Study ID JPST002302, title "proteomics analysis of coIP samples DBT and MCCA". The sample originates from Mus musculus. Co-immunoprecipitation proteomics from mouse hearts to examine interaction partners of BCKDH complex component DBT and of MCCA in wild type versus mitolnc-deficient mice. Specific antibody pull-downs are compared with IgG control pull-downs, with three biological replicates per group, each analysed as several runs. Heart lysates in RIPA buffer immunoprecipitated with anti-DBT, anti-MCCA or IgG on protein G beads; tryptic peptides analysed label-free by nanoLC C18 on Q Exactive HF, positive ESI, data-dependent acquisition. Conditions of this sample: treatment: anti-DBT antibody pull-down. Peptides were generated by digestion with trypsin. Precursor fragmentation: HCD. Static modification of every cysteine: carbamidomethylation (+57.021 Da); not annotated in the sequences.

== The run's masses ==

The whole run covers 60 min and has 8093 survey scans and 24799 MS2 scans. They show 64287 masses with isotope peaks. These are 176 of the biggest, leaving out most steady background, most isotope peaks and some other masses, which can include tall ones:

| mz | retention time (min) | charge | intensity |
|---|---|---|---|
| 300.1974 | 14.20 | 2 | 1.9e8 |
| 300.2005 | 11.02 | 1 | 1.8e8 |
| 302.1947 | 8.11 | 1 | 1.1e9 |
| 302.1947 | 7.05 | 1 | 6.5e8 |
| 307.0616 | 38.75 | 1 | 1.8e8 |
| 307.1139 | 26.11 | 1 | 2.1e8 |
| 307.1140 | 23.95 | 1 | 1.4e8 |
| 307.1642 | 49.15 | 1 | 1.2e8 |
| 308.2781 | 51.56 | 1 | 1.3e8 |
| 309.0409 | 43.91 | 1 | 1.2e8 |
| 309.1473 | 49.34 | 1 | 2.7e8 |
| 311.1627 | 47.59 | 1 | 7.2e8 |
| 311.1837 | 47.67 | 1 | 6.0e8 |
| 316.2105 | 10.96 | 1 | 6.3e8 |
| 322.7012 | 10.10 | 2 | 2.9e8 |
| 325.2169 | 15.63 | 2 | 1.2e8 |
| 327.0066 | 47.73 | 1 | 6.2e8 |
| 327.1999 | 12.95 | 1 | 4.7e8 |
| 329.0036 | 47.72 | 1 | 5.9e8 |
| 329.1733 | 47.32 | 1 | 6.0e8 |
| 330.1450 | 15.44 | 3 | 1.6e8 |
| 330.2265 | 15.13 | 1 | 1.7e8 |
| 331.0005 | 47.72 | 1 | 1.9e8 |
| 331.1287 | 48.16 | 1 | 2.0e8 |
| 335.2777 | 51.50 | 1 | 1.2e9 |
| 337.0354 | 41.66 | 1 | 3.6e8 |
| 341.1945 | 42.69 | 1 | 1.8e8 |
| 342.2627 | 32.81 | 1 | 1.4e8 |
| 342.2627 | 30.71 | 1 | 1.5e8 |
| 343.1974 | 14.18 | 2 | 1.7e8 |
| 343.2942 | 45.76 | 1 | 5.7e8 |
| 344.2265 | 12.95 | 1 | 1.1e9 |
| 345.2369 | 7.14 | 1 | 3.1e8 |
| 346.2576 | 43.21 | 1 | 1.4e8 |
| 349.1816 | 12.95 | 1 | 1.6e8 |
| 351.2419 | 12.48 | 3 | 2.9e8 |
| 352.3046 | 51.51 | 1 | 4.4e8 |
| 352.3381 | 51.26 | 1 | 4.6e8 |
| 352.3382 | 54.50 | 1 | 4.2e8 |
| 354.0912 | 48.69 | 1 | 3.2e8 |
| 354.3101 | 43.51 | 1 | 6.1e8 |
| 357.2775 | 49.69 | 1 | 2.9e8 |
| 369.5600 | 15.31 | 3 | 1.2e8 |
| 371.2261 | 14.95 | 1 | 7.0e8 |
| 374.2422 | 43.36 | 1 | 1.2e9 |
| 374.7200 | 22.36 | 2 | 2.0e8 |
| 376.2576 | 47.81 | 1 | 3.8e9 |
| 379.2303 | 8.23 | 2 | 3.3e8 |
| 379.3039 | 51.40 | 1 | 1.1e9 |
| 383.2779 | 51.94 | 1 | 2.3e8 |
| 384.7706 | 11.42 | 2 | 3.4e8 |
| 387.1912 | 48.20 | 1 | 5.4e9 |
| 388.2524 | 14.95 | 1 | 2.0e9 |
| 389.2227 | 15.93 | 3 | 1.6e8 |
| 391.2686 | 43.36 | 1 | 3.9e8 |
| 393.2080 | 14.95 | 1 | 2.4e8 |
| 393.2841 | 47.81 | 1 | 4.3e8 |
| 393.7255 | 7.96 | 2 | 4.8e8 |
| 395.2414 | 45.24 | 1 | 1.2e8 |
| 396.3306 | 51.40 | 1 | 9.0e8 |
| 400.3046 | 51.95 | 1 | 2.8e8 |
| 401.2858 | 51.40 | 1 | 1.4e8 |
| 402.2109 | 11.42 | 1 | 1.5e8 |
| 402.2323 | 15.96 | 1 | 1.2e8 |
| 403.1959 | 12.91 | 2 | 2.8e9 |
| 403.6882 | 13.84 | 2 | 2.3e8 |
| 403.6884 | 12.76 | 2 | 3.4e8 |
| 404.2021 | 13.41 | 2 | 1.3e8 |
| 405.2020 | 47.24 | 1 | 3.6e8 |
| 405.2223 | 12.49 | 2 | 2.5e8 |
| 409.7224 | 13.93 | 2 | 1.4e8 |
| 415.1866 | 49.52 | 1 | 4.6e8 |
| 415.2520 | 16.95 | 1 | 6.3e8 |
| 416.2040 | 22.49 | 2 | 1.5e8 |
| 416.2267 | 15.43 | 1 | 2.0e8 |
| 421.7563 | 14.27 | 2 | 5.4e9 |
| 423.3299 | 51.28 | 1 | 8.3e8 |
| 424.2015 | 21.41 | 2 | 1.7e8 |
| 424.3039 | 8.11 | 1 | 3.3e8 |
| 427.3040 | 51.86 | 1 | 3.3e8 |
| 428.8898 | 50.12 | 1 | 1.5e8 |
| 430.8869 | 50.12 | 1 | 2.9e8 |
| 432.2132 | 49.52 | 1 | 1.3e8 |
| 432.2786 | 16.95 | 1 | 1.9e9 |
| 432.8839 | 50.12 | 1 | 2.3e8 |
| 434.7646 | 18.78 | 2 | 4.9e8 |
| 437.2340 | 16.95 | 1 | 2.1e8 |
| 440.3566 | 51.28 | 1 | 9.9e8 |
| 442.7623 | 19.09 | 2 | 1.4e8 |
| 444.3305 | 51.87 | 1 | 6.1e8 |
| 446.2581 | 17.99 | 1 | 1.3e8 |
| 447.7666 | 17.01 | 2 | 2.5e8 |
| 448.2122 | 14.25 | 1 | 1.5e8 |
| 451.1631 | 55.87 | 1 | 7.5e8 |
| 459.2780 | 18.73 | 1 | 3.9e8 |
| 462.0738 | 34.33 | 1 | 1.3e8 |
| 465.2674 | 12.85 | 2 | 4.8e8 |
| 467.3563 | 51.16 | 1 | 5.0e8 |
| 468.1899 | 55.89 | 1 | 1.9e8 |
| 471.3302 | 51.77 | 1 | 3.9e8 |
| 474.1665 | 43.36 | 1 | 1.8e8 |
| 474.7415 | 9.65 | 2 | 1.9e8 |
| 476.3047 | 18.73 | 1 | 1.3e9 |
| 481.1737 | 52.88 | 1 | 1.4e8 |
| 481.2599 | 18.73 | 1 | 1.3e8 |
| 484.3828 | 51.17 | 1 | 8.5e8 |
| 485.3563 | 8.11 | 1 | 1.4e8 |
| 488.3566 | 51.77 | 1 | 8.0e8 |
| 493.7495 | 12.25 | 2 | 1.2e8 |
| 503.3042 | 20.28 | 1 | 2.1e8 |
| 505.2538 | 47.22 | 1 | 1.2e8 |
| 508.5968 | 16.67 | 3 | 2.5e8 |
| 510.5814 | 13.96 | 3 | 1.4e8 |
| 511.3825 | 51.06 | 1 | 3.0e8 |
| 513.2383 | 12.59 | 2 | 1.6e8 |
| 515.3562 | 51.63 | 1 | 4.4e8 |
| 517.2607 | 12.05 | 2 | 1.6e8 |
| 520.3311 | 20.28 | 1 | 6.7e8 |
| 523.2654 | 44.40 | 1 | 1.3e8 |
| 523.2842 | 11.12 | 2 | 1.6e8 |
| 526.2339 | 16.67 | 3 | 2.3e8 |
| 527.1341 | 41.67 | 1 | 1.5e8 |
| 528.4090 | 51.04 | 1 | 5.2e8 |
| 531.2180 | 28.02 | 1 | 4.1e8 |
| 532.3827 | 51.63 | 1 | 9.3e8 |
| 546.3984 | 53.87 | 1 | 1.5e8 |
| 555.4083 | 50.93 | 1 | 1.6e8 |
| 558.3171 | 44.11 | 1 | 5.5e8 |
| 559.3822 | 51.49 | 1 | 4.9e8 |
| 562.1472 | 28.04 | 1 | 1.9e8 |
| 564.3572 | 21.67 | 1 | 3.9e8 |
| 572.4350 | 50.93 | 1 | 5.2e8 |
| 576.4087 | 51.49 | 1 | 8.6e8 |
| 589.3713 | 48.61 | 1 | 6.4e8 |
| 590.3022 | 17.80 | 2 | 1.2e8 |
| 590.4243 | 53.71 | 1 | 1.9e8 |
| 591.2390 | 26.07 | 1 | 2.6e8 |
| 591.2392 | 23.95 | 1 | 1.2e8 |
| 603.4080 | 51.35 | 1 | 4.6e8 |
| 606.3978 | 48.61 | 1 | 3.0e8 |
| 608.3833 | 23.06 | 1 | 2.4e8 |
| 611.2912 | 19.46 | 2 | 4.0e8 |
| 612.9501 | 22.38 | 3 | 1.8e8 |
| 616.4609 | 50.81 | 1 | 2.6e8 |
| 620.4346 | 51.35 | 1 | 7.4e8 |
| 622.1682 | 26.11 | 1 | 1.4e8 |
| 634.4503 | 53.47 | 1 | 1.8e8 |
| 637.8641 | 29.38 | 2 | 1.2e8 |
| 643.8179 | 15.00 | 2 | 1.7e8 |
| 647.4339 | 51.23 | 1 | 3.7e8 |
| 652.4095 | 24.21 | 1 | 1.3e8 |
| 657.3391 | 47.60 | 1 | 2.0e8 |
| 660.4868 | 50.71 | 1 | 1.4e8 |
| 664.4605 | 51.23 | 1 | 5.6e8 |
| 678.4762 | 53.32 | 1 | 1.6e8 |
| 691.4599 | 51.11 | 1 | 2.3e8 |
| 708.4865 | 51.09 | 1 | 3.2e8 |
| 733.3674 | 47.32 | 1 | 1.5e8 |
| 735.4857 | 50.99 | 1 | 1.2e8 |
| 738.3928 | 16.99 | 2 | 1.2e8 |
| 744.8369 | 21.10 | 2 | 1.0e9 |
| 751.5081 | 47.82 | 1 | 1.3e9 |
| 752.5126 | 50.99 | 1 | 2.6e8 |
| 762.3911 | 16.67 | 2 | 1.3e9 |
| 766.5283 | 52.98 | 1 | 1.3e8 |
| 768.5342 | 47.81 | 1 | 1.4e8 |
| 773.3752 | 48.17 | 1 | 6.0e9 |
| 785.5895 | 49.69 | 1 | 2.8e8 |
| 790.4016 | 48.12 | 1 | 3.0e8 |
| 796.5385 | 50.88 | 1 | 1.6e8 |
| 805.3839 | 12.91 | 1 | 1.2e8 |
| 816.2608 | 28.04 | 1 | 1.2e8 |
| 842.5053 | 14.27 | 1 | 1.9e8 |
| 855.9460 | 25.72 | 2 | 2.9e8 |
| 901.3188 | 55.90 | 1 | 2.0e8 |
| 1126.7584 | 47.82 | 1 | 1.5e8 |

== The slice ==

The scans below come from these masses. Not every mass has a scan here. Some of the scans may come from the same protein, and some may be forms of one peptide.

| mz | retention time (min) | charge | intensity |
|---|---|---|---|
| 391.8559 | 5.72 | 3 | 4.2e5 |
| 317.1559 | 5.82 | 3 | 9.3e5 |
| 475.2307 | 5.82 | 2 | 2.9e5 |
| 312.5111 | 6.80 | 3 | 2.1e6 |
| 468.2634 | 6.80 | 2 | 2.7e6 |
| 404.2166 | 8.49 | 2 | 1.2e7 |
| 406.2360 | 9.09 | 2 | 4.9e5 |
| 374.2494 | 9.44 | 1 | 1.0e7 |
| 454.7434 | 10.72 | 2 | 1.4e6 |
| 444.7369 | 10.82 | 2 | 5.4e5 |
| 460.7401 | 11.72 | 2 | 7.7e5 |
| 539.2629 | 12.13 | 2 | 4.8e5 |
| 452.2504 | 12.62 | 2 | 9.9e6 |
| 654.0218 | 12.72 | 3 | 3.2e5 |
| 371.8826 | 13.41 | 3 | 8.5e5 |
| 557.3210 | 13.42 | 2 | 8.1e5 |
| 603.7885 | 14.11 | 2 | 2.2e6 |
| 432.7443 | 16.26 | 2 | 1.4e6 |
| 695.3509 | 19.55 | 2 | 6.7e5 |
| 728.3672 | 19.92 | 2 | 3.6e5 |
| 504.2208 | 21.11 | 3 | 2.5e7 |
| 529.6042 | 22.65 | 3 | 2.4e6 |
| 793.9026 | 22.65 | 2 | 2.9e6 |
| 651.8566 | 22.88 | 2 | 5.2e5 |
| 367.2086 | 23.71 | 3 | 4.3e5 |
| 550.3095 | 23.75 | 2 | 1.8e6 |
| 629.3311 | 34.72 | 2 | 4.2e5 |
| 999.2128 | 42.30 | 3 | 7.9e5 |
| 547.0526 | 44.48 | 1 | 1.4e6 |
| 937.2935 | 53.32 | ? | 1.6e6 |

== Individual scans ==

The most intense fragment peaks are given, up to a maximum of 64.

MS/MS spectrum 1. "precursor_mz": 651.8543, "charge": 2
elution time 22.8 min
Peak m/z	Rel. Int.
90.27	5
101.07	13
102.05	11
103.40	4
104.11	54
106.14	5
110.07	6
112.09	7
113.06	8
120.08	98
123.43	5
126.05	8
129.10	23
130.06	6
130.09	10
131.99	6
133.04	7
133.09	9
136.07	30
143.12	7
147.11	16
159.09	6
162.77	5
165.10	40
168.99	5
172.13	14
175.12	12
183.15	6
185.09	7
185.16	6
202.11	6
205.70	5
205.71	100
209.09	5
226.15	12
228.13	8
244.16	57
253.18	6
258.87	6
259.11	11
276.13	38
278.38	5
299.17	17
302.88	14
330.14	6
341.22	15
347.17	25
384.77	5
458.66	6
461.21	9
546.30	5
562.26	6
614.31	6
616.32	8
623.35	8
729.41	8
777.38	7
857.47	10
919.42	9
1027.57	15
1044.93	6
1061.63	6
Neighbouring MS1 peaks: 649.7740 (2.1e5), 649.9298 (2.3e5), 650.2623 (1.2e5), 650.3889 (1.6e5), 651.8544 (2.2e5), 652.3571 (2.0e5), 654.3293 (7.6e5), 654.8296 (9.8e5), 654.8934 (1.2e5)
Suggested sequence: FQAVQISGLDPK
How sure: confident
Peak identities: 120.08 -> imm(F); 244.16 -> y(2); 276.13 -> b(2); 347.17 -> b(3); 129.10 -> y(1)-H2O; 299.17 -> int(QAV); 147.11 -> y(1); 341.22 -> int(VQI); 1027.57 -> y(10); 101.07 -> imm(Q); 226.15 -> y(2)-H2O; 259.11 -> b(2)-NH3; 857.47 -> y(8); 130.09 -> y(1)-NH3; 729.41 -> y(7); 616.32 -> y(6); 330.14 -> b(3)-NH3

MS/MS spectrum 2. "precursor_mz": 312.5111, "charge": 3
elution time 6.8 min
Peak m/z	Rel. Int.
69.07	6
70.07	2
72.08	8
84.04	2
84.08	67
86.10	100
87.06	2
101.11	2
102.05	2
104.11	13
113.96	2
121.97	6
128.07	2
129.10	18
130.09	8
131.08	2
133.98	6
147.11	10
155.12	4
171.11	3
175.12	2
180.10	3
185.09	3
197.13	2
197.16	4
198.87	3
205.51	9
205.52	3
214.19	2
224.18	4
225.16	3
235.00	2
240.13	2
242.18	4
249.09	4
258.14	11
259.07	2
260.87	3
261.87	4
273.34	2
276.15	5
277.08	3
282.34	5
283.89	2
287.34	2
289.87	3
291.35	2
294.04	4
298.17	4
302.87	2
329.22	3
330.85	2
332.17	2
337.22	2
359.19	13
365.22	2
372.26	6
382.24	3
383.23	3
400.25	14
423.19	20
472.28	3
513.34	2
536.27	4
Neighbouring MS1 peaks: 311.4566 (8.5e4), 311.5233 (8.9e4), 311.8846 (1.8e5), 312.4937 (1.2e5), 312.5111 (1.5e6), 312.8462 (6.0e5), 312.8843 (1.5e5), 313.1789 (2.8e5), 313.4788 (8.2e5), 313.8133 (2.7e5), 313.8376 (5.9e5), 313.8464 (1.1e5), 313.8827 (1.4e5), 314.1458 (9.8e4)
Suggested sequence: KLSAIM[+15.9949]EK
How sure: confident
Peak identities: 86.10 -> imm(L/I); 84.08 -> imm(K-NH3); 423.19 -> y(3); 129.10 -> y(1)-H2O; 400.25 -> b(4); 359.19 -> y(3)-CH4SO; 258.14 -> y(2)-H2O; 147.11 -> y(1); 130.09 -> y(1)-NH3; 372.26 -> a(4); 276.15 -> y(2); 249.09 -> int(M[+15.9949]E-CO); 242.18 -> b(2); 536.27 -> y(4); 224.18 -> b(2)-H2O; 225.16 -> b(2)-NH3; 329.22 -> b(3); 277.08 -> int(M[+15.9949]E); 382.24 -> b(4)-H2O; 383.23 -> b(4)-NH3; 472.28 -> y(4)-CH4SO; 101.11 -> a(1); 259.07 -> int(M[+15.9949]E-H2O); 102.05 -> imm(E); 513.34 -> b(5); 214.19 -> a(2); 84.04 -> imm(E-H2O)

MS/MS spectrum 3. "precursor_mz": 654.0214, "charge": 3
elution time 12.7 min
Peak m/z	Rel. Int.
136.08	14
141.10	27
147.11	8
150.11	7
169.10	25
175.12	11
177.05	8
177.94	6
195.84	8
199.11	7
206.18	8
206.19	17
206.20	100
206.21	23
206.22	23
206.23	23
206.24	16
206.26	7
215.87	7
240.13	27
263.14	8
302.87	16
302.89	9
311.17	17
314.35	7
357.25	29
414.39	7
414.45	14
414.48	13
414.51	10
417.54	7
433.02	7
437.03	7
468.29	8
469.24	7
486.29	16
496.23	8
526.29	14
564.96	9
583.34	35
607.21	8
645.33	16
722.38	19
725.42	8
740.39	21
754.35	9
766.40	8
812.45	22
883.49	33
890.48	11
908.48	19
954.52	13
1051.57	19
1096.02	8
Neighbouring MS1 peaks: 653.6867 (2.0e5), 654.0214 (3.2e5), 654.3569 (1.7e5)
Suggested sequence: ETAKPAAAPAPAASAAPEPLK isolated at M+1
How sure: confident
Peak identities: 583.34 -> y(5); 883.49 -> y(9); 357.25 -> y(3); 240.13 -> int(PAA); 812.45 -> y(8); 740.39 -> b(8); 908.48 -> b(10); 722.38 -> b(8)-H2O; 1051.57 -> y(11); 311.17 -> int(PAAA); 486.29 -> y(4); 526.29 -> y(11) 2+; 954.52 -> y(10); 890.48 -> b(10)-H2O; 725.42 -> y(7); 147.11 -> y(1); 468.29 -> y(4)-H2O; 469.24 -> int(PAASAA)

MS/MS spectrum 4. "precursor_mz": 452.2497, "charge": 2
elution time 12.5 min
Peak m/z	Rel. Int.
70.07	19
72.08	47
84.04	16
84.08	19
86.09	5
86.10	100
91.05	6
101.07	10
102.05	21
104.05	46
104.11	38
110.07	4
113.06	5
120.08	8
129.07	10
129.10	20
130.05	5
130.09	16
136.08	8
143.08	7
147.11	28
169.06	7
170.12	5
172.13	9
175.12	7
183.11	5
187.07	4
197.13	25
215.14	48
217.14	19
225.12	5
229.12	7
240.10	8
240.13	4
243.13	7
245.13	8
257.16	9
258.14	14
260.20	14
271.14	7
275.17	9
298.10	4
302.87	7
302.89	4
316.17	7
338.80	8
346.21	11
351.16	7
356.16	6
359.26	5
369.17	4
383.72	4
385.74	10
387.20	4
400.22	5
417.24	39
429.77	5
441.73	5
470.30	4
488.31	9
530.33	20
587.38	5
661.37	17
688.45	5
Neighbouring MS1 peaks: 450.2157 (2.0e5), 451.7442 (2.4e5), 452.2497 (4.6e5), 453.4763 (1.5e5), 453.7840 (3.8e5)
Suggested sequence: EIMIAAQK
How sure: confident
Peak identities: 86.10 -> imm(L/I); 215.14 -> a(2); 104.05 -> imm(M); 417.24 -> y(4); 147.11 -> y(1); 102.05 -> a(1); 530.33 -> y(5); 129.10 -> y(1)-H2O; 84.08 -> imm(K-NH3); 217.14 -> int(IM-CO); 661.37 -> y(6); 84.04 -> imm(E-H2O); 130.09 -> y(1)-NH3; 258.14 -> y(2)-NH3; 346.21 -> y(3); 101.07 -> imm(Q); 275.17 -> y(2); 257.16 -> y(2)-H2O; 245.13 -> int(IM); 243.13 -> b(2); 143.08 -> int(AA); 316.17 -> int(MIA); 271.14 -> int(AAQ); 356.16 -> b(3)-H2O; 225.12 -> b(2)-H2O; 400.22 -> y(4)-NH3; 387.20 -> int(MIAA)

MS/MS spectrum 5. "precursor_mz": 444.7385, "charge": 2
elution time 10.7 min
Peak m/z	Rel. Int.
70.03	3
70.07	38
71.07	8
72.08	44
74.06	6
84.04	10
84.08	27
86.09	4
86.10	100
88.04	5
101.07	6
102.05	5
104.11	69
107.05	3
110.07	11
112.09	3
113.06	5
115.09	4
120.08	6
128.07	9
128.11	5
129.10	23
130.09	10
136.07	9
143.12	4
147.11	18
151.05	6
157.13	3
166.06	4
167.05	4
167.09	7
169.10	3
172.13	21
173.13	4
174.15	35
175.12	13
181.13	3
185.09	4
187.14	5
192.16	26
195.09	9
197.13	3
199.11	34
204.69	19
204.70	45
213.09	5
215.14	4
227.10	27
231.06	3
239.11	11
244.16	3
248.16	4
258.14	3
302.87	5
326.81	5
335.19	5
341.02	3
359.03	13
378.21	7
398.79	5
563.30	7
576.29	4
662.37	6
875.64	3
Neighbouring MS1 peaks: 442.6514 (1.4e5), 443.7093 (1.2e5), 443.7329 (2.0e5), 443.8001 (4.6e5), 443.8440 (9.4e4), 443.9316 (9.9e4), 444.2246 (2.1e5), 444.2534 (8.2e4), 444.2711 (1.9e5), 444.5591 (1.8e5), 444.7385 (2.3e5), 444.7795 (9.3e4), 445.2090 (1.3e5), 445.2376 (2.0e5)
Suggested sequence: [+26.0157]-AEVLDSTK
How sure: possible
Peak identities: 86.10 -> imm(L/I); 72.08 -> imm(V); 70.07 -> a(1); 199.11 -> a(2); 227.10 -> b(2); 84.08 -> imm(K-NH3); 129.10 -> y(1)-H2O; 147.11 -> y(1); 130.09 -> y(1)-NH3; 84.04 -> imm(E-H2O); 563.30 -> y(5); 662.37 -> y(6); 74.06 -> imm(T); 88.04 -> imm(D); 102.05 -> imm(E); 335.19 -> y(3); 248.16 -> y(2)

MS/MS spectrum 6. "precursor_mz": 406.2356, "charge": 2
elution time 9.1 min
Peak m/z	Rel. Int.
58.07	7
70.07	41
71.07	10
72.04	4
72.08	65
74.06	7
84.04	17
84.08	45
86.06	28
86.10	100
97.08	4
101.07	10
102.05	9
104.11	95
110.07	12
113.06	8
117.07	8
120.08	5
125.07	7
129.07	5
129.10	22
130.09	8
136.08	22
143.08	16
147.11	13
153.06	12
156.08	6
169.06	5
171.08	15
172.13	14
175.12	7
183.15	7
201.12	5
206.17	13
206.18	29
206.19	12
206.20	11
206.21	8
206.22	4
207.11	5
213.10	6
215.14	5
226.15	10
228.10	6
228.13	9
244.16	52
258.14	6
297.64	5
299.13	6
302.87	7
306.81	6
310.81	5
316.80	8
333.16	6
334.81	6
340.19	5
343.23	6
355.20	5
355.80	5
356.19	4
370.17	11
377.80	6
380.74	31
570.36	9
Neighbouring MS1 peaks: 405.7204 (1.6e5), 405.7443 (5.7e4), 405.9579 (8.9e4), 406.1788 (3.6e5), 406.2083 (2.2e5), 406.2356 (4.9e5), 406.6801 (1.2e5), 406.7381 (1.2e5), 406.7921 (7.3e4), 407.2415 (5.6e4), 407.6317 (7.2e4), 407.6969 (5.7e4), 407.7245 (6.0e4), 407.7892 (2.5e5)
Suggested sequence: [+42.0106]-AGAGAVVPK
How sure: probable
Peak identities: 72.08 -> imm(V); 244.16 -> y(2); 84.08 -> imm(K-NH3); 70.07 -> imm(P); 86.06 -> a(1); 129.10 -> y(1)-H2O; 143.08 -> a(2); 171.08 -> b(2); 147.11 -> y(1); 153.06 -> b(2)-H2O; 370.17 -> b(5); 226.15 -> y(2)-H2O; 570.36 -> y(6); 228.13 -> int(GAV); 130.09 -> y(1)-NH3; 299.13 -> b(4); 343.23 -> y(3)

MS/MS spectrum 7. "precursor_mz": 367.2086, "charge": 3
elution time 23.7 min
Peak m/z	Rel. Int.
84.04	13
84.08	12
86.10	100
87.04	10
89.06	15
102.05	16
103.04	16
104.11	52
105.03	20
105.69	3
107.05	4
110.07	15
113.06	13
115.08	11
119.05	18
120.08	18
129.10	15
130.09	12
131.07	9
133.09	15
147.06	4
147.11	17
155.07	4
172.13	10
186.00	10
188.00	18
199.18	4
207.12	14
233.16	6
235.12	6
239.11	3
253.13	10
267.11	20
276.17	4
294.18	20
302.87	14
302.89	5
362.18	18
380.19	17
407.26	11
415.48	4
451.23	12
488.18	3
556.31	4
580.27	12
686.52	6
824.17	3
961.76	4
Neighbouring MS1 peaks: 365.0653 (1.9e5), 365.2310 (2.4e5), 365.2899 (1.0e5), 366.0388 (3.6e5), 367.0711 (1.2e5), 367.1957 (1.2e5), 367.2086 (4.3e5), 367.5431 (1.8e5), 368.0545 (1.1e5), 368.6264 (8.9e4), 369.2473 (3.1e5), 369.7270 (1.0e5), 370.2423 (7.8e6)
Suggested sequence: HELAEIIFK
How sure: confident
Peak identities: 86.10 -> imm(L/I); 267.11 -> b(2); 294.18 -> y(2); 120.08 -> imm(F); 362.18 -> b(3)-H2O; 380.19 -> b(3); 147.11 -> y(1); 102.05 -> imm(E); 110.07 -> imm(H); 129.10 -> y(1)-H2O; 84.04 -> imm(E-H2O); 451.23 -> b(4); 130.09 -> y(1)-NH3; 580.27 -> b(5); 84.08 -> imm(K-NH3); 407.26 -> y(3); 276.17 -> y(2)-H2O; 239.11 -> a(2)

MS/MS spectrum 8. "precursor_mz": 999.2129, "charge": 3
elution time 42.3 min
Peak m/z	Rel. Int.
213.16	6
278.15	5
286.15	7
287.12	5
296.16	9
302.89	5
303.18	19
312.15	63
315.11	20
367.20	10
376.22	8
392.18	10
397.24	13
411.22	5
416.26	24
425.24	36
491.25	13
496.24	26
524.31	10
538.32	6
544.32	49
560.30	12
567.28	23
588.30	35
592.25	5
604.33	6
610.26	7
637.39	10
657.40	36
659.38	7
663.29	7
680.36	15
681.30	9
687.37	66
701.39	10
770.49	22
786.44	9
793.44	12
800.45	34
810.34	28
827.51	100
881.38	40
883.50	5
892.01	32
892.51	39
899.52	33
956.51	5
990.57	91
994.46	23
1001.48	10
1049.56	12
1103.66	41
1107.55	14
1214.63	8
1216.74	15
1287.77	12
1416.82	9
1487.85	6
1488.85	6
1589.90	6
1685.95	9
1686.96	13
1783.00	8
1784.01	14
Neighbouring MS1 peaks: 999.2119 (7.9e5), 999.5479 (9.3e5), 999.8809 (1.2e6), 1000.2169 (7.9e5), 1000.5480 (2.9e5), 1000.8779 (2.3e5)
Suggested sequence: IVPVDIYVPGCPPTAEALLYGILQLQR
How sure: confident
Peak identities: 827.51 -> y(7); 990.57 -> y(8); 687.37 -> int(PVDIYV); 312.15 -> int(PVD); 544.32 -> y(4); 1103.66 -> y(9); 892.51 -> y(16) 2+ iso1; 425.24 -> int(PVDI); 657.40 -> y(5); 588.30 -> int(PVDIY); 800.45 -> b(7); 899.52 -> b(8); 892.01 -> y(16) 2+; 496.24 -> int(PPTAE); 416.26 -> y(3); 567.28 -> int(PPTAEA); 770.49 -> y(6); 315.11 -> int(PGC); 303.18 -> y(2); 1216.74 -> y(10); 1784.01 -> y(16) iso1; 491.25 -> int(VDIY); 1686.96 -> y(15) iso1; 1287.77 -> y(11); 524.31 -> b(5); 637.39 -> b(6); 392.18 -> int(DIY); 367.20 -> int(PPTA); 1416.82 -> y(12); 1685.95 -> y(15); 296.16 -> int(PPT); 786.44 -> y(14)-NH3 2+; 376.22 -> int(IYV); 1783.00 -> y(16); 610.26 -> int(PGCPPT); 286.15 -> y(2)-NH3; 1488.85 -> y(13) iso1; 213.16 -> b(2); 1487.85 -> y(13); 411.22 -> int(VPVD); 278.15 -> int(PPT-H2O); 883.50 -> y(16)-NH3 2+

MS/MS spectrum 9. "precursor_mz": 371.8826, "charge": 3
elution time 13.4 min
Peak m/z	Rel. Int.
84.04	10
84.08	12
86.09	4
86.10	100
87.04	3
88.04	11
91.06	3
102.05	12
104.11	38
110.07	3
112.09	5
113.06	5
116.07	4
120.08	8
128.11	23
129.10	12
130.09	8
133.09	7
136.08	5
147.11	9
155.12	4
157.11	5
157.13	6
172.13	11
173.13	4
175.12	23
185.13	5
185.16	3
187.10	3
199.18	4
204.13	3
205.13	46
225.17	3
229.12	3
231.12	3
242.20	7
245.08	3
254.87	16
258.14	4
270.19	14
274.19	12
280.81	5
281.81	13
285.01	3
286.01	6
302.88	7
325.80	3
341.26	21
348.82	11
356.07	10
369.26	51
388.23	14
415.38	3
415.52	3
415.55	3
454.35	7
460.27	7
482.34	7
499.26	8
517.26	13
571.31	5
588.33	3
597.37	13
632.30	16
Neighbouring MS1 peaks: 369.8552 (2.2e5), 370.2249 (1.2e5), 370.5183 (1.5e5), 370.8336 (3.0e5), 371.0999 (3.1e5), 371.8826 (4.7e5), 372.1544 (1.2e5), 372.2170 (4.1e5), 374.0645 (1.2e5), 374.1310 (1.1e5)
Suggested sequence: RLVLDENVR
How sure: confident
Peak identities: 86.10 -> imm(L/I); 369.26 -> b(3); 175.12 -> y(1); 341.26 -> a(3); 632.30 -> y(5); 270.19 -> b(2); 388.23 -> y(3); 597.37 -> b(5); 102.05 -> imm(E); 274.19 -> y(2); 88.04 -> imm(D); 84.04 -> imm(E-H2O); 499.26 -> y(4)-H2O; 242.20 -> a(2); 454.35 -> a(4); 482.34 -> b(4); 157.11 -> y(1)-H2O; 112.09 -> imm(R-NH3); 229.12 -> int(LD); 245.08 -> int(DE)

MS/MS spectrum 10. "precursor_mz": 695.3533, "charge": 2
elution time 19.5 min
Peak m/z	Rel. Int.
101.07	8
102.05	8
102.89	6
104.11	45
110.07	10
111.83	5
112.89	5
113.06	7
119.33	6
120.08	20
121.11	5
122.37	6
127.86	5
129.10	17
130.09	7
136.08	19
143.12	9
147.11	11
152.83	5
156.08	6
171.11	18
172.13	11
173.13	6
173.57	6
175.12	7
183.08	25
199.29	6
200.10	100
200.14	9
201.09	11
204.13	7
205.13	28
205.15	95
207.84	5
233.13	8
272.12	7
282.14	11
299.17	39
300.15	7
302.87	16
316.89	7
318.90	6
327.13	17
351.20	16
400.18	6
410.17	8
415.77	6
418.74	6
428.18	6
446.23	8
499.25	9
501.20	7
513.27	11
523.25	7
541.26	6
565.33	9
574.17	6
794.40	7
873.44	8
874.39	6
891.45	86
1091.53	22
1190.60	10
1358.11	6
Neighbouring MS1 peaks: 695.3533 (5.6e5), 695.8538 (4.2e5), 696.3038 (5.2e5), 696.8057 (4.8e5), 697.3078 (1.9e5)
Suggested sequence: AQVAQ[+0.9840]PGGDTIFGK
How sure: confident
Peak identities: 200.10 -> b(2); 891.45 -> y(9); 299.17 -> b(3); 183.08 -> b(2)-NH3; 1091.53 -> y(11); 120.08 -> imm(F); 171.11 -> int(VA); 327.13 -> int(PGGD); 129.10 -> y(1)-H2O; 351.20 -> y(3); 147.11 -> y(1); 201.09 -> int(AQ[+0.9840]); 282.14 -> b(3)-NH3; 1190.60 -> y(12); 143.12 -> int(VA-CO); 565.33 -> y(5); 499.25 -> b(5); 101.07 -> imm(Q); 446.23 -> y(9) 2+; 873.44 -> y(9)-H2O; 204.13 -> y(2); 300.15 -> int(VAQ[+0.9840]); 130.09 -> y(1)-NH3; 794.40 -> y(8); 428.18 -> int(PGGDT)

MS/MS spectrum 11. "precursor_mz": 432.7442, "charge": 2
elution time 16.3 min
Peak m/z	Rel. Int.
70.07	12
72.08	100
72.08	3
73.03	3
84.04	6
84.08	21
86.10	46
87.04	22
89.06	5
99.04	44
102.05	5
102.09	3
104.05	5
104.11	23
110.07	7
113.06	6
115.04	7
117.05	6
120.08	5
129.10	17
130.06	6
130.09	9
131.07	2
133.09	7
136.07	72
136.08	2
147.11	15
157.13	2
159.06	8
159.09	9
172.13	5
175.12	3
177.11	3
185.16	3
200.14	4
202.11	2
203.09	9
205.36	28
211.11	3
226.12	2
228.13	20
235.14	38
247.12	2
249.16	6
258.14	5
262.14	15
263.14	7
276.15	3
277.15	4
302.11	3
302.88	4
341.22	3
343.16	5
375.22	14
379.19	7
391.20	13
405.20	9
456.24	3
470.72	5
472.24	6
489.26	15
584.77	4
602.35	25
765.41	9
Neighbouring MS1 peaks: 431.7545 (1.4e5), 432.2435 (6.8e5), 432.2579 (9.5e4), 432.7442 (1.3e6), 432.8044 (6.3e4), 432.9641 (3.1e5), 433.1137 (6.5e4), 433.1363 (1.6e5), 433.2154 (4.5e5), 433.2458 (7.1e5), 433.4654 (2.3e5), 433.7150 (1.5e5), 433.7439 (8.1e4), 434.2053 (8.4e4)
Suggested sequence: VYINLDK
How sure: probable
Peak identities: 72.08 -> imm(V); 136.07 -> imm(Y); 86.10 -> imm(L/I); 235.14 -> a(2); 602.35 -> y(5); 84.08 -> imm(K-NH3); 228.13 -> int(IN); 129.10 -> y(1)-H2O; 489.26 -> y(4); 262.14 -> y(2); 147.11 -> y(1); 375.22 -> y(3); 391.20 -> int(YIN); 130.09 -> y(1)-NH3; 765.41 -> y(6); 263.14 -> b(2); 472.24 -> y(4)-NH3; 249.16 -> int(YI-CO); 343.16 -> int(NLD); 200.14 -> int(IN-CO); 277.15 -> int(YI); 341.22 -> int(INL); 456.24 -> int(INLD)

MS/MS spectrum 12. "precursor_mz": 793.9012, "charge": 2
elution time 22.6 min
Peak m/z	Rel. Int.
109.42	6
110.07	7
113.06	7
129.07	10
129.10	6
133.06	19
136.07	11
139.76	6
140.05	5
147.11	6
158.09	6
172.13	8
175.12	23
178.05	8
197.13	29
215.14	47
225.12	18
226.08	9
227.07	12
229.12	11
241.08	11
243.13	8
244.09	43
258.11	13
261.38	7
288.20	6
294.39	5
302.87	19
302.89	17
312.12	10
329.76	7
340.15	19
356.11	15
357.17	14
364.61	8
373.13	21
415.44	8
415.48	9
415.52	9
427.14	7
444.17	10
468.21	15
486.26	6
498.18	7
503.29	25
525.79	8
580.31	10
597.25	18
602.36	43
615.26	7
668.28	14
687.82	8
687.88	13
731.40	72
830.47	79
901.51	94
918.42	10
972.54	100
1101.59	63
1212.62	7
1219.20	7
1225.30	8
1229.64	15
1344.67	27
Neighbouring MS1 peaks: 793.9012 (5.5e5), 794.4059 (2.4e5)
Suggested sequence: EIDQEAAVEVSQLR
How sure: confident
Peak identities: 972.54 -> y(9); 901.51 -> y(8); 830.47 -> y(7); 731.40 -> y(6); 1101.59 -> y(10); 215.14 -> a(2); 244.09 -> int(DQ); 602.36 -> y(5); 1344.67 -> y(12); 503.29 -> y(4); 175.12 -> y(1); 373.13 -> int(DQE); 340.15 -> b(3)-H2O; 225.12 -> b(2)-H2O; 597.25 -> b(5)-H2O; 1229.64 -> y(11); 468.21 -> b(4)-H2O; 668.28 -> b(6)-H2O; 357.17 -> int(IDQ); 258.11 -> int(QE); 229.12 -> int(ID); 444.17 -> int(DQEA); 243.13 -> b(2); 615.26 -> b(5); 1212.62 -> y(11)-NH3; 288.20 -> y(2); 486.26 -> y(4)-NH3; 158.09 -> y(1)-NH3

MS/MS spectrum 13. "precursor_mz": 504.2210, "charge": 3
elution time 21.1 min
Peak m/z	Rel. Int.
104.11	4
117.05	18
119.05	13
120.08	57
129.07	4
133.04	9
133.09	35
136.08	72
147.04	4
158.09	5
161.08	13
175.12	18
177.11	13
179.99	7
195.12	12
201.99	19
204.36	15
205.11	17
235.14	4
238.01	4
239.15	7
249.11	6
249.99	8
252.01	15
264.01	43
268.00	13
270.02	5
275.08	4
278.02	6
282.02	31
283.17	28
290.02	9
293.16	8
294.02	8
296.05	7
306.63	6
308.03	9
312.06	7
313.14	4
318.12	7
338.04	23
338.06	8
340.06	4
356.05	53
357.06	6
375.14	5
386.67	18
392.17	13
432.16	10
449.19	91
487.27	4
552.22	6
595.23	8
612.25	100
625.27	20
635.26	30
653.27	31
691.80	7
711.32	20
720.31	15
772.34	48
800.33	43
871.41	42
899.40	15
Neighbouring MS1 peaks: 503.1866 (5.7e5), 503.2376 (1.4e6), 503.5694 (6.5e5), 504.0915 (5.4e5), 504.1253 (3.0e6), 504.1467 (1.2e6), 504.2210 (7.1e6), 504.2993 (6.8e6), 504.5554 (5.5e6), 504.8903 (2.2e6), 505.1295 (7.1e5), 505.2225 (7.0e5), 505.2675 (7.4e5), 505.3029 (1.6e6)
Suggested sequence: GGYYGAGRGSMYDR isolated at M+1
How sure: possible
Peak identities: 136.08 -> imm(Y); 653.27 -> y(5)-H2O; 175.12 -> y(1); 158.09 -> y(1)-NH3

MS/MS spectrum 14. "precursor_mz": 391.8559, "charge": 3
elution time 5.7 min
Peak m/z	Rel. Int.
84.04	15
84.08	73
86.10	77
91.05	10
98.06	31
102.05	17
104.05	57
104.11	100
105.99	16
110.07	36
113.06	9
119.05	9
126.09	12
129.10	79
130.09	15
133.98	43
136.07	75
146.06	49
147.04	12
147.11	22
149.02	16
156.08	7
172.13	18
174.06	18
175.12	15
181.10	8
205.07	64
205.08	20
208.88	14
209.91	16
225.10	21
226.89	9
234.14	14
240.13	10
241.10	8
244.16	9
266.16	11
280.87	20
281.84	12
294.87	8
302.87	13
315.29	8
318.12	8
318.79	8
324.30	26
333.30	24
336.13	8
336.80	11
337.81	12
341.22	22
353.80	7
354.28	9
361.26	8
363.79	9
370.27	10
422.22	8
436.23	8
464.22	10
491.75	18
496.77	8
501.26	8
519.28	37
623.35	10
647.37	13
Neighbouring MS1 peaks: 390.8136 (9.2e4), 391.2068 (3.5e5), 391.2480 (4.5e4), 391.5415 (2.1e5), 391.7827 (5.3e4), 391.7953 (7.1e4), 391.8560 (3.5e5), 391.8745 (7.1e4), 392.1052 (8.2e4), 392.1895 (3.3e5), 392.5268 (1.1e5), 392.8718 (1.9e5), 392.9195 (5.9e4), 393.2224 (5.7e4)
Suggested sequence: [+42.0106]-MESHKPSTSK
How sure: confident
Peak identities: 129.10 -> y(1)-H2O; 84.08 -> imm(K-NH3); 104.05 -> imm(M); 146.06 -> a(1); 519.28 -> y(5); 110.07 -> imm(H); 147.11 -> y(1); 174.06 -> b(1); 491.75 -> y(9)-H2O 2+; 102.05 -> imm(E); 130.09 -> y(1)-NH3; 84.04 -> imm(E-H2O); 234.14 -> y(2); 647.37 -> y(6); 422.22 -> y(4); 501.26 -> y(5)-H2O; 436.23 -> y(8) 2+

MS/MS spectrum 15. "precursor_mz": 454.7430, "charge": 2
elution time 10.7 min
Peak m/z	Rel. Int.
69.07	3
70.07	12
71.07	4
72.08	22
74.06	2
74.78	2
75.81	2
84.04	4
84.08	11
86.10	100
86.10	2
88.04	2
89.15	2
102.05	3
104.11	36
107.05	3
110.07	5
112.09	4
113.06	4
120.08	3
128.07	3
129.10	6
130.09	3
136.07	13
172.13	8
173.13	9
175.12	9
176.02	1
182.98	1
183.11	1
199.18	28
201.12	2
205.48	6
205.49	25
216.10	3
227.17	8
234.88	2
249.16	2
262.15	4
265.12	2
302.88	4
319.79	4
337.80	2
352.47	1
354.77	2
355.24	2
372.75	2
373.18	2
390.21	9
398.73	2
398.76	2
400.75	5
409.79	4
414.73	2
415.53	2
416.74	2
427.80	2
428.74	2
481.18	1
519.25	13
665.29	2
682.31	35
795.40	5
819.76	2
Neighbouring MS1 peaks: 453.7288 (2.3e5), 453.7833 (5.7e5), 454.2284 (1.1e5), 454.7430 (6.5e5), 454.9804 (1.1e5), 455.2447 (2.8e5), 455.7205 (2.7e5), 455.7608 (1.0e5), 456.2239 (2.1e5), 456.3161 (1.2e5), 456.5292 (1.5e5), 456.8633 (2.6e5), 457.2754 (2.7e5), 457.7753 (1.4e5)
Suggested sequence: ILYESQR
How sure: probable
Peak identities: 86.10 -> imm(L/I); 682.31 -> y(5); 199.18 -> a(2); 136.07 -> imm(Y); 519.25 -> y(4); 390.21 -> y(3); 175.12 -> y(1); 227.17 -> b(2); 795.40 -> y(6); 112.09 -> imm(R-NH3); 84.04 -> imm(E-H2O); 102.05 -> imm(E); 216.10 -> int(SQ); 373.18 -> y(3)-NH3; 665.29 -> y(5)-NH3

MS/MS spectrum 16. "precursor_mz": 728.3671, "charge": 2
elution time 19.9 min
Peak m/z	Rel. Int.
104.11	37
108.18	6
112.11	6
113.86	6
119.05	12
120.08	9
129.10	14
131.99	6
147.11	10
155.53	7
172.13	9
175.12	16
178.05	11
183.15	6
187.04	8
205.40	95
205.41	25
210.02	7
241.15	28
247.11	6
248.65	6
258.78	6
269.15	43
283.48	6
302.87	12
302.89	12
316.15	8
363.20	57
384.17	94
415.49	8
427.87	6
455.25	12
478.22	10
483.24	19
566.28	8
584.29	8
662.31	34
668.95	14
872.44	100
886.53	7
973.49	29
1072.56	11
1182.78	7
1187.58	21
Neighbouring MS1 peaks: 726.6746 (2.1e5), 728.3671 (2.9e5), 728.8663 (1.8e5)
Suggested sequence: [+26.0157]-IEDVTPIPSDSTR
How sure: probable
Peak identities: 872.44 -> y(8); 384.17 -> b(3); 363.20 -> y(3); 269.15 -> b(2); 662.31 -> y(6); 973.49 -> y(9); 241.15 -> a(2); 1187.58 -> y(11); 483.24 -> b(4); 175.12 -> y(1); 455.25 -> a(4); 1072.56 -> y(10); 478.22 -> y(4); 584.29 -> b(5); 316.15 -> int(DVT); 566.28 -> b(5)-H2O; 112.11 -> a(1)

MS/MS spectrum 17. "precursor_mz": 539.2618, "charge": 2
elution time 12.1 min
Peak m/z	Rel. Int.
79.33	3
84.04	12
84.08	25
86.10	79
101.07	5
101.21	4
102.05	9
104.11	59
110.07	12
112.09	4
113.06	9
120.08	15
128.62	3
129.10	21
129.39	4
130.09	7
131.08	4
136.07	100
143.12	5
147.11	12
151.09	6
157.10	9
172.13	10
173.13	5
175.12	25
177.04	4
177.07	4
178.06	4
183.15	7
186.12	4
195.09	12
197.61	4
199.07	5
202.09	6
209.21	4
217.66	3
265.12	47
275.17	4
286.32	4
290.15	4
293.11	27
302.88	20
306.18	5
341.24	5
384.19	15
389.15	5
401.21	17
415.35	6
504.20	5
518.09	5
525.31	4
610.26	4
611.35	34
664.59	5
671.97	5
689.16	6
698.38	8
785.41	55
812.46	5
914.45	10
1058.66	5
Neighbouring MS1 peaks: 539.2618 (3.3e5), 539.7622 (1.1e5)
Suggested sequence: YESSPLPQ[+0.9840]R
How sure: probable
Peak identities: 136.07 -> imm(Y); 86.10 -> imm(L/I); 785.41 -> y(7); 265.12 -> a(2); 611.35 -> y(5); 293.11 -> b(2); 175.12 -> y(1); 401.21 -> y(3); 384.19 -> y(3)-NH3; 84.04 -> imm(E-H2O); 914.45 -> y(8); 102.05 -> imm(E); 698.38 -> y(6); 306.18 -> y(5) 2+; 112.09 -> imm(R-NH3)

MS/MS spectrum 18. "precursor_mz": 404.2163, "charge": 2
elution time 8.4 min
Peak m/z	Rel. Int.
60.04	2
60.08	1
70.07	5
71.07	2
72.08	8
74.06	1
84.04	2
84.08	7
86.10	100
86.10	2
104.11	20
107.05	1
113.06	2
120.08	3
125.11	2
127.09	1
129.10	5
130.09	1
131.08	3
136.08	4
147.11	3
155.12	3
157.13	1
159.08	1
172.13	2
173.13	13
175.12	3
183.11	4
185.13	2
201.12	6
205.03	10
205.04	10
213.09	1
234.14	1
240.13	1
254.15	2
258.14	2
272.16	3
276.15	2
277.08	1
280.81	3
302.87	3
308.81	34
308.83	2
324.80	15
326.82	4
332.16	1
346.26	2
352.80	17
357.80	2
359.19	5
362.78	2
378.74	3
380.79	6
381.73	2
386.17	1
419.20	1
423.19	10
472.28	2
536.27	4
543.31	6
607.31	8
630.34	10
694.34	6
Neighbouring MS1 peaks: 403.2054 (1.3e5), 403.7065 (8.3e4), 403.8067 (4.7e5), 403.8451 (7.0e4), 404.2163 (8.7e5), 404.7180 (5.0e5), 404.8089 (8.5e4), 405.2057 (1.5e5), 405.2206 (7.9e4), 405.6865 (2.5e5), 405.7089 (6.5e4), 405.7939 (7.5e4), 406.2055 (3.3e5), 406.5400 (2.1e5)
Compared with scan 2, this peptide measures about 128.09 Da lighter. Shared peaks include that scan's y(1), y(2), y(3) and y(4). Shifted by that mass: that scan's b(3) to 201.12 (b(2) here), b(4) to 272.16 (b(3) here).
Suggested sequence: LSAIM[+15.9949]EK
How sure: confident
Peak identities: 86.10 -> imm(L/I); 173.13 -> a(2); 630.34 -> y(6)-CH4SO; 423.19 -> y(3); 607.31 -> y(5); 84.08 -> imm(K-NH3); 543.31 -> y(5)-CH4SO; 694.34 -> y(6); 201.12 -> b(2); 129.10 -> y(1)-H2O; 359.19 -> y(3)-CH4SO; 183.11 -> b(2)-H2O; 536.27 -> y(4); 147.11 -> y(1); 131.08 -> int(SA-CO); 272.16 -> b(3); 60.04 -> imm(S); 258.14 -> y(2)-H2O; 276.15 -> y(2); 472.28 -> y(4)-CH4SO; 84.04 -> imm(E-H2O); 185.13 -> int(AI); 254.15 -> b(3)-H2O; 419.20 -> int(SAIM[+15.9949]); 332.16 -> int(AIM[+15.9949]); 277.08 -> int(M[+15.9949]E); 157.13 -> int(AI-CO); 130.09 -> y(1)-NH3; 159.08 -> int(SA)

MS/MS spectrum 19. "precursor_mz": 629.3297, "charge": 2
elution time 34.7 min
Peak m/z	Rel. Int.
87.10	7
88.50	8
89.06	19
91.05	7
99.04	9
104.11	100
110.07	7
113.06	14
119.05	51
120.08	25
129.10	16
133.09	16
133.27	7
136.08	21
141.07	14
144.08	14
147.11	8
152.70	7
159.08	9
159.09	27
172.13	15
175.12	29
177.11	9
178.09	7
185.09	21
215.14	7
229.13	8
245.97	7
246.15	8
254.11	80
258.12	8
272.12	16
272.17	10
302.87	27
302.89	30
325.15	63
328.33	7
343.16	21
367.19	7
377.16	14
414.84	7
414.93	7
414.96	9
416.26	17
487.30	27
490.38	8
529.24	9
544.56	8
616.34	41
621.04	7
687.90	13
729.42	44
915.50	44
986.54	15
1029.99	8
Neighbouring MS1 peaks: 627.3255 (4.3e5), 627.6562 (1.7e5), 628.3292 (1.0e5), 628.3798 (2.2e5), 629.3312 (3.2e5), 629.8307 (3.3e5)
Suggested sequence: [+42.0106]-AASAWLEAGLAR
How sure: confident
Peak identities: 254.11 -> b(3)-H2O; 325.15 -> b(4)-H2O; 729.42 -> y(7); 915.50 -> y(8); 616.34 -> y(6); 175.12 -> y(1); 487.30 -> y(5); 159.09 -> imm(W); 185.09 -> b(2); 343.16 -> b(4); 416.26 -> y(4); 272.12 -> b(3); 986.54 -> y(9); 141.07 -> int(AS-H2O); 529.24 -> b(5); 159.08 -> int(AS); 229.13 -> y(2)-NH3; 246.15 -> y(2); 258.12 -> int(AW)

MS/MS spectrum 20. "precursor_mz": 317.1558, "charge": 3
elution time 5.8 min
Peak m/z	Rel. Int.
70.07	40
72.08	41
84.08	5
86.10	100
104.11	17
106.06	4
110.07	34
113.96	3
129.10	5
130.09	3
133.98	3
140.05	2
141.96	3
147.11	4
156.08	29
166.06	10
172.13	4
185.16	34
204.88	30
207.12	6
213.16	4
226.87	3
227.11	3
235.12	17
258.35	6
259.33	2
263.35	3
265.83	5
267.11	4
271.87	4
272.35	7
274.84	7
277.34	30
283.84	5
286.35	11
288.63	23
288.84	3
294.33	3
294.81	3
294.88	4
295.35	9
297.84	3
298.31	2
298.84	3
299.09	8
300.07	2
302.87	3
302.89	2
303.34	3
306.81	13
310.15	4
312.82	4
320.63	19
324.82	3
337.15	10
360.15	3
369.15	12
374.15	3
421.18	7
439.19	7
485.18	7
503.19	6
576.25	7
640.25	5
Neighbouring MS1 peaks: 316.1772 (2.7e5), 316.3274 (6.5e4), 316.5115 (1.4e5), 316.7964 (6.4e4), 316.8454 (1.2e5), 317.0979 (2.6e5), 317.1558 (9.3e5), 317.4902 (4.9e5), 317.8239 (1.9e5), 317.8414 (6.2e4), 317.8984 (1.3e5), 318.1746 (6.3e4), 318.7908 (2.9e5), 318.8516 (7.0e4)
Suggested sequence: LVPHQ[+0.9840]M[+15.9949]AH
How sure: confident
Peak identities: 86.10 -> imm(L/I); 72.08 -> imm(V); 70.07 -> imm(P); 185.16 -> a(2); 110.07 -> imm(H); 156.08 -> y(1); 288.63 -> y(5)-CH4SO 2+; 320.63 -> y(5) 2+; 235.12 -> int(PH); 369.15 -> y(6) 2+; 337.15 -> y(6)-CH4SO 2+; 485.18 -> y(4)-H2O; 576.25 -> y(5)-CH4SO; 439.19 -> y(4)-CH4SO; 207.12 -> int(PH-CO); 503.19 -> y(4); 640.25 -> y(5); 267.11 -> int(HQ[+0.9840]); 213.16 -> b(2); 310.15 -> y(3)-CH4SO; 227.11 -> y(2); 374.15 -> y(3)

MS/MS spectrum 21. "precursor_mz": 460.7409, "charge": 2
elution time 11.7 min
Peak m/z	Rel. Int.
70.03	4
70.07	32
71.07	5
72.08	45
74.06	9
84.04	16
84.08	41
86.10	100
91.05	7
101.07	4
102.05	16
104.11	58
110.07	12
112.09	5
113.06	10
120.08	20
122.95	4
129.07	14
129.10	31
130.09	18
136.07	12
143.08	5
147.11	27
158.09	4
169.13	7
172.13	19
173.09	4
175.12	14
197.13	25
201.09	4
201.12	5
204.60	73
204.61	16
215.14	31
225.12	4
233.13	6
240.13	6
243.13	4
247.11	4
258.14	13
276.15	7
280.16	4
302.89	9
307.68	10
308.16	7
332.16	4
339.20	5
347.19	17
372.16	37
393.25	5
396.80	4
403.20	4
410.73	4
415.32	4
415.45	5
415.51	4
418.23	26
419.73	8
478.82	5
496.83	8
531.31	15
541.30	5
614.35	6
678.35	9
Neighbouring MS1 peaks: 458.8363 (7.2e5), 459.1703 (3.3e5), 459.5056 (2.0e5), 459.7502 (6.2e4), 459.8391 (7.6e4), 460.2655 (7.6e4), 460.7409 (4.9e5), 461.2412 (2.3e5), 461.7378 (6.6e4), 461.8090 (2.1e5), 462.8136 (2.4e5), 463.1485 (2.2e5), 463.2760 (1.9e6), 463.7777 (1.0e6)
Relative to scan 4, the neutral mass is about 16.98 Da heavier. Recurring here: scan 4's b(2) and y(1). Moved by the same mass: that scan's y(6) to 678.35.
Suggested sequence: EIM[+15.9949]IAAQ[+0.9840]K
How sure: confident
Peak identities: 86.10 -> imm(L/I); 84.08 -> imm(K-NH3); 372.16 -> b(3)-H2O; 215.14 -> a(2); 129.10 -> y(1)-H2O; 147.11 -> y(1); 418.23 -> y(4); 130.09 -> y(1)-NH3; 347.19 -> y(3); 84.04 -> imm(E-H2O); 102.05 -> a(1); 531.31 -> y(5); 258.14 -> y(2)-H2O; 678.35 -> y(6); 276.15 -> y(2); 614.35 -> y(6)-CH4SO; 243.13 -> b(2); 332.16 -> int(M[+15.9949]IA); 403.20 -> int(M[+15.9949]IAA); 225.12 -> b(2)-H2O

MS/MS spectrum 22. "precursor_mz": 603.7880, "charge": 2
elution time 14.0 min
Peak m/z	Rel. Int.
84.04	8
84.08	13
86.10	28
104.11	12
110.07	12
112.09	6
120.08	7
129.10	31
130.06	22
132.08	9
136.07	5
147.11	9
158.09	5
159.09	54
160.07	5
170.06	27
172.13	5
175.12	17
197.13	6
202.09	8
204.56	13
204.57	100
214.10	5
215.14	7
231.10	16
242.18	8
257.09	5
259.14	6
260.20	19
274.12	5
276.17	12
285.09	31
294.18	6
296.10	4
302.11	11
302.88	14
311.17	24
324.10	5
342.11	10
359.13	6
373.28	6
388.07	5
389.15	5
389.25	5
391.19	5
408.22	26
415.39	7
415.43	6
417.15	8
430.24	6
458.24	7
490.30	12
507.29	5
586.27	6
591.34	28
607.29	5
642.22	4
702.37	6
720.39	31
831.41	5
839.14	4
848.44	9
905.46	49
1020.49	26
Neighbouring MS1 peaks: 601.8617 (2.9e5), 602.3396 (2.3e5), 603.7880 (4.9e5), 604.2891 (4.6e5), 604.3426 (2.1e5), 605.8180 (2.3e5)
Suggested sequence: WN[+0.9840]GQETTLTR
How sure: confident
Peak identities: 159.09 -> imm(W); 905.46 -> y(8); 285.09 -> b(2)-NH3; 720.39 -> y(6); 86.10 -> imm(L/I); 591.34 -> y(5); 1020.49 -> y(9); 175.12 -> y(1); 231.10 -> int(ET); 276.17 -> y(2); 490.30 -> y(4); 302.11 -> b(2); 342.11 -> b(3)-NH3; 848.44 -> y(7); 84.04 -> imm(E-H2O); 215.14 -> int(TL); 197.13 -> int(TL-H2O); 112.09 -> imm(R-NH3); 359.13 -> b(3); 259.14 -> y(2)-NH3; 702.37 -> y(6)-H2O; 158.09 -> y(1)-NH3; 389.25 -> y(3); 831.41 -> y(7)-NH3; 274.12 -> a(2)

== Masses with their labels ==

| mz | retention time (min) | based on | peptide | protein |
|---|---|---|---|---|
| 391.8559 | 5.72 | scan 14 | [+42.0106]-MESHKPSTSK | Tmem126a |
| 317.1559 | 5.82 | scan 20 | LVPHQ[+0.9840]M[+15.9949]AH | Cox5b |
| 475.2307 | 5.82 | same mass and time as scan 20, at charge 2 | LVPHQ[+0.9840]M[+15.9949]AH | Cox5b |
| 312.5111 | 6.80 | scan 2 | KLSAIM[+15.9949]EK | Ak1 |
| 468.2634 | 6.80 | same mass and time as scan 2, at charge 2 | KLSAIM[+15.9949]EK | Ak1 |
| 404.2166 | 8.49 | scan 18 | LSAIM[+15.9949]EK | Ak1 |
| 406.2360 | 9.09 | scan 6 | [+42.0106]-AGAGAVVPK | Ndufs7 |
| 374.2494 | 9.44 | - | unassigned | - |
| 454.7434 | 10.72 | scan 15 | ILYESQR | Bckdha |
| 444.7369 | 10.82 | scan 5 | [+26.0157]-AEVLDSTK (only a guess) | Uqcrfs1, if the peptide is right |
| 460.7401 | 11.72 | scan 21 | EIM[+15.9949]IAAQ[+0.9840]K | Cox5b |
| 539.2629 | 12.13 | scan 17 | YESSPLPQ[+0.9840]R | Tmem126a |
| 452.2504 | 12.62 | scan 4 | EIMIAAQK | Cox5b |
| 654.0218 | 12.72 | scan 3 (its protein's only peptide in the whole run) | ETAKPAAAPAPAASAAPEPLK isolated at M+1 | Myl4 (rests on one peptide) |
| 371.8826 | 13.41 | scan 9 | RLVLDENVR | Ptpmt1 |
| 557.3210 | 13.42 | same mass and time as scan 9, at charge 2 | RLVLDENVR | Ptpmt1 |
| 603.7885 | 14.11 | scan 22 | WN[+0.9840]GQETTLTR | Fabp3 |
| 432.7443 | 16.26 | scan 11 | VYINLDK | Ndufs6 |
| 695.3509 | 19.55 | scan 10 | AQVAQ[+0.9840]PGGDTIFGK | Hint1 |
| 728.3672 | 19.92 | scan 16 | [+26.0157]-IEDVTPIPSDSTR | Rps14 |
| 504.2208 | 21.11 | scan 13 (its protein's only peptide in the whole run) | GGYYGAGRGSMYDR isolated at M+1 (only a guess) | Hnrnph3, if the peptide is right (rests on one peptide) |
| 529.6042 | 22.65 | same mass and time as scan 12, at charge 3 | EIDQEAAVEVSQLR | Uqcrfs1 |
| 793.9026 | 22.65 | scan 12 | EIDQEAAVEVSQLR | Uqcrfs1 |
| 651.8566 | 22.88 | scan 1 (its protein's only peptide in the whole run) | FQAVQISGLDPK | Pdf (rests on one peptide) |
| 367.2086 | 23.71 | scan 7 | HELAEIIFK | Mrps17 |
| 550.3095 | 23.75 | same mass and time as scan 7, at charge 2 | HELAEIIFK | Mrps17 |
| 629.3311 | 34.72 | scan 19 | [+42.0106]-AASAWLEAGLAR | Ptpmt1 |
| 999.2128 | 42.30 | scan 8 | IVPVDIYVPGCPPTAEALLYGILQLQR | Ndufs7 |
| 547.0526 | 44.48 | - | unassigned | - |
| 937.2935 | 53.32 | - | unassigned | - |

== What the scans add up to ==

- Scans 2 and 18: 2 peptides of Adenylate kinase isoenzyme 1 (Ak1, Q9R0Y5). These scans cover residues 56-63 of its 194 residues.
- Scans 4, 20 and 21: 2 peptides of Cytochrome c oxidase subunit 5B, mitochondrial (Cox5b, P19536). These scans cover residues 49-56 and 121-128 of its 128 residues.
- Scans 6 and 8: 2 peptides of NADH dehydrogenase [ubiquinone] iron-sulfur protein 7, mitochondrial (Ndufs7, Q9DC70). These scans cover residues 54-62 and 184-210 of its 224 residues.
- Scans 9 and 19: 2 peptides of Phosphatidylglycerophosphatase and protein-tyrosine phosphatase 1 (Ptpmt1, Q66GT5). These scans cover residues 2-13 and 58-66 of its 193 residues.
- Scans 14 and 17: 2 peptides of Transmembrane protein 126A (Tmem126a, Q9D8Y1). These scans cover residues 1-10 and 134-142 of its 196 residues.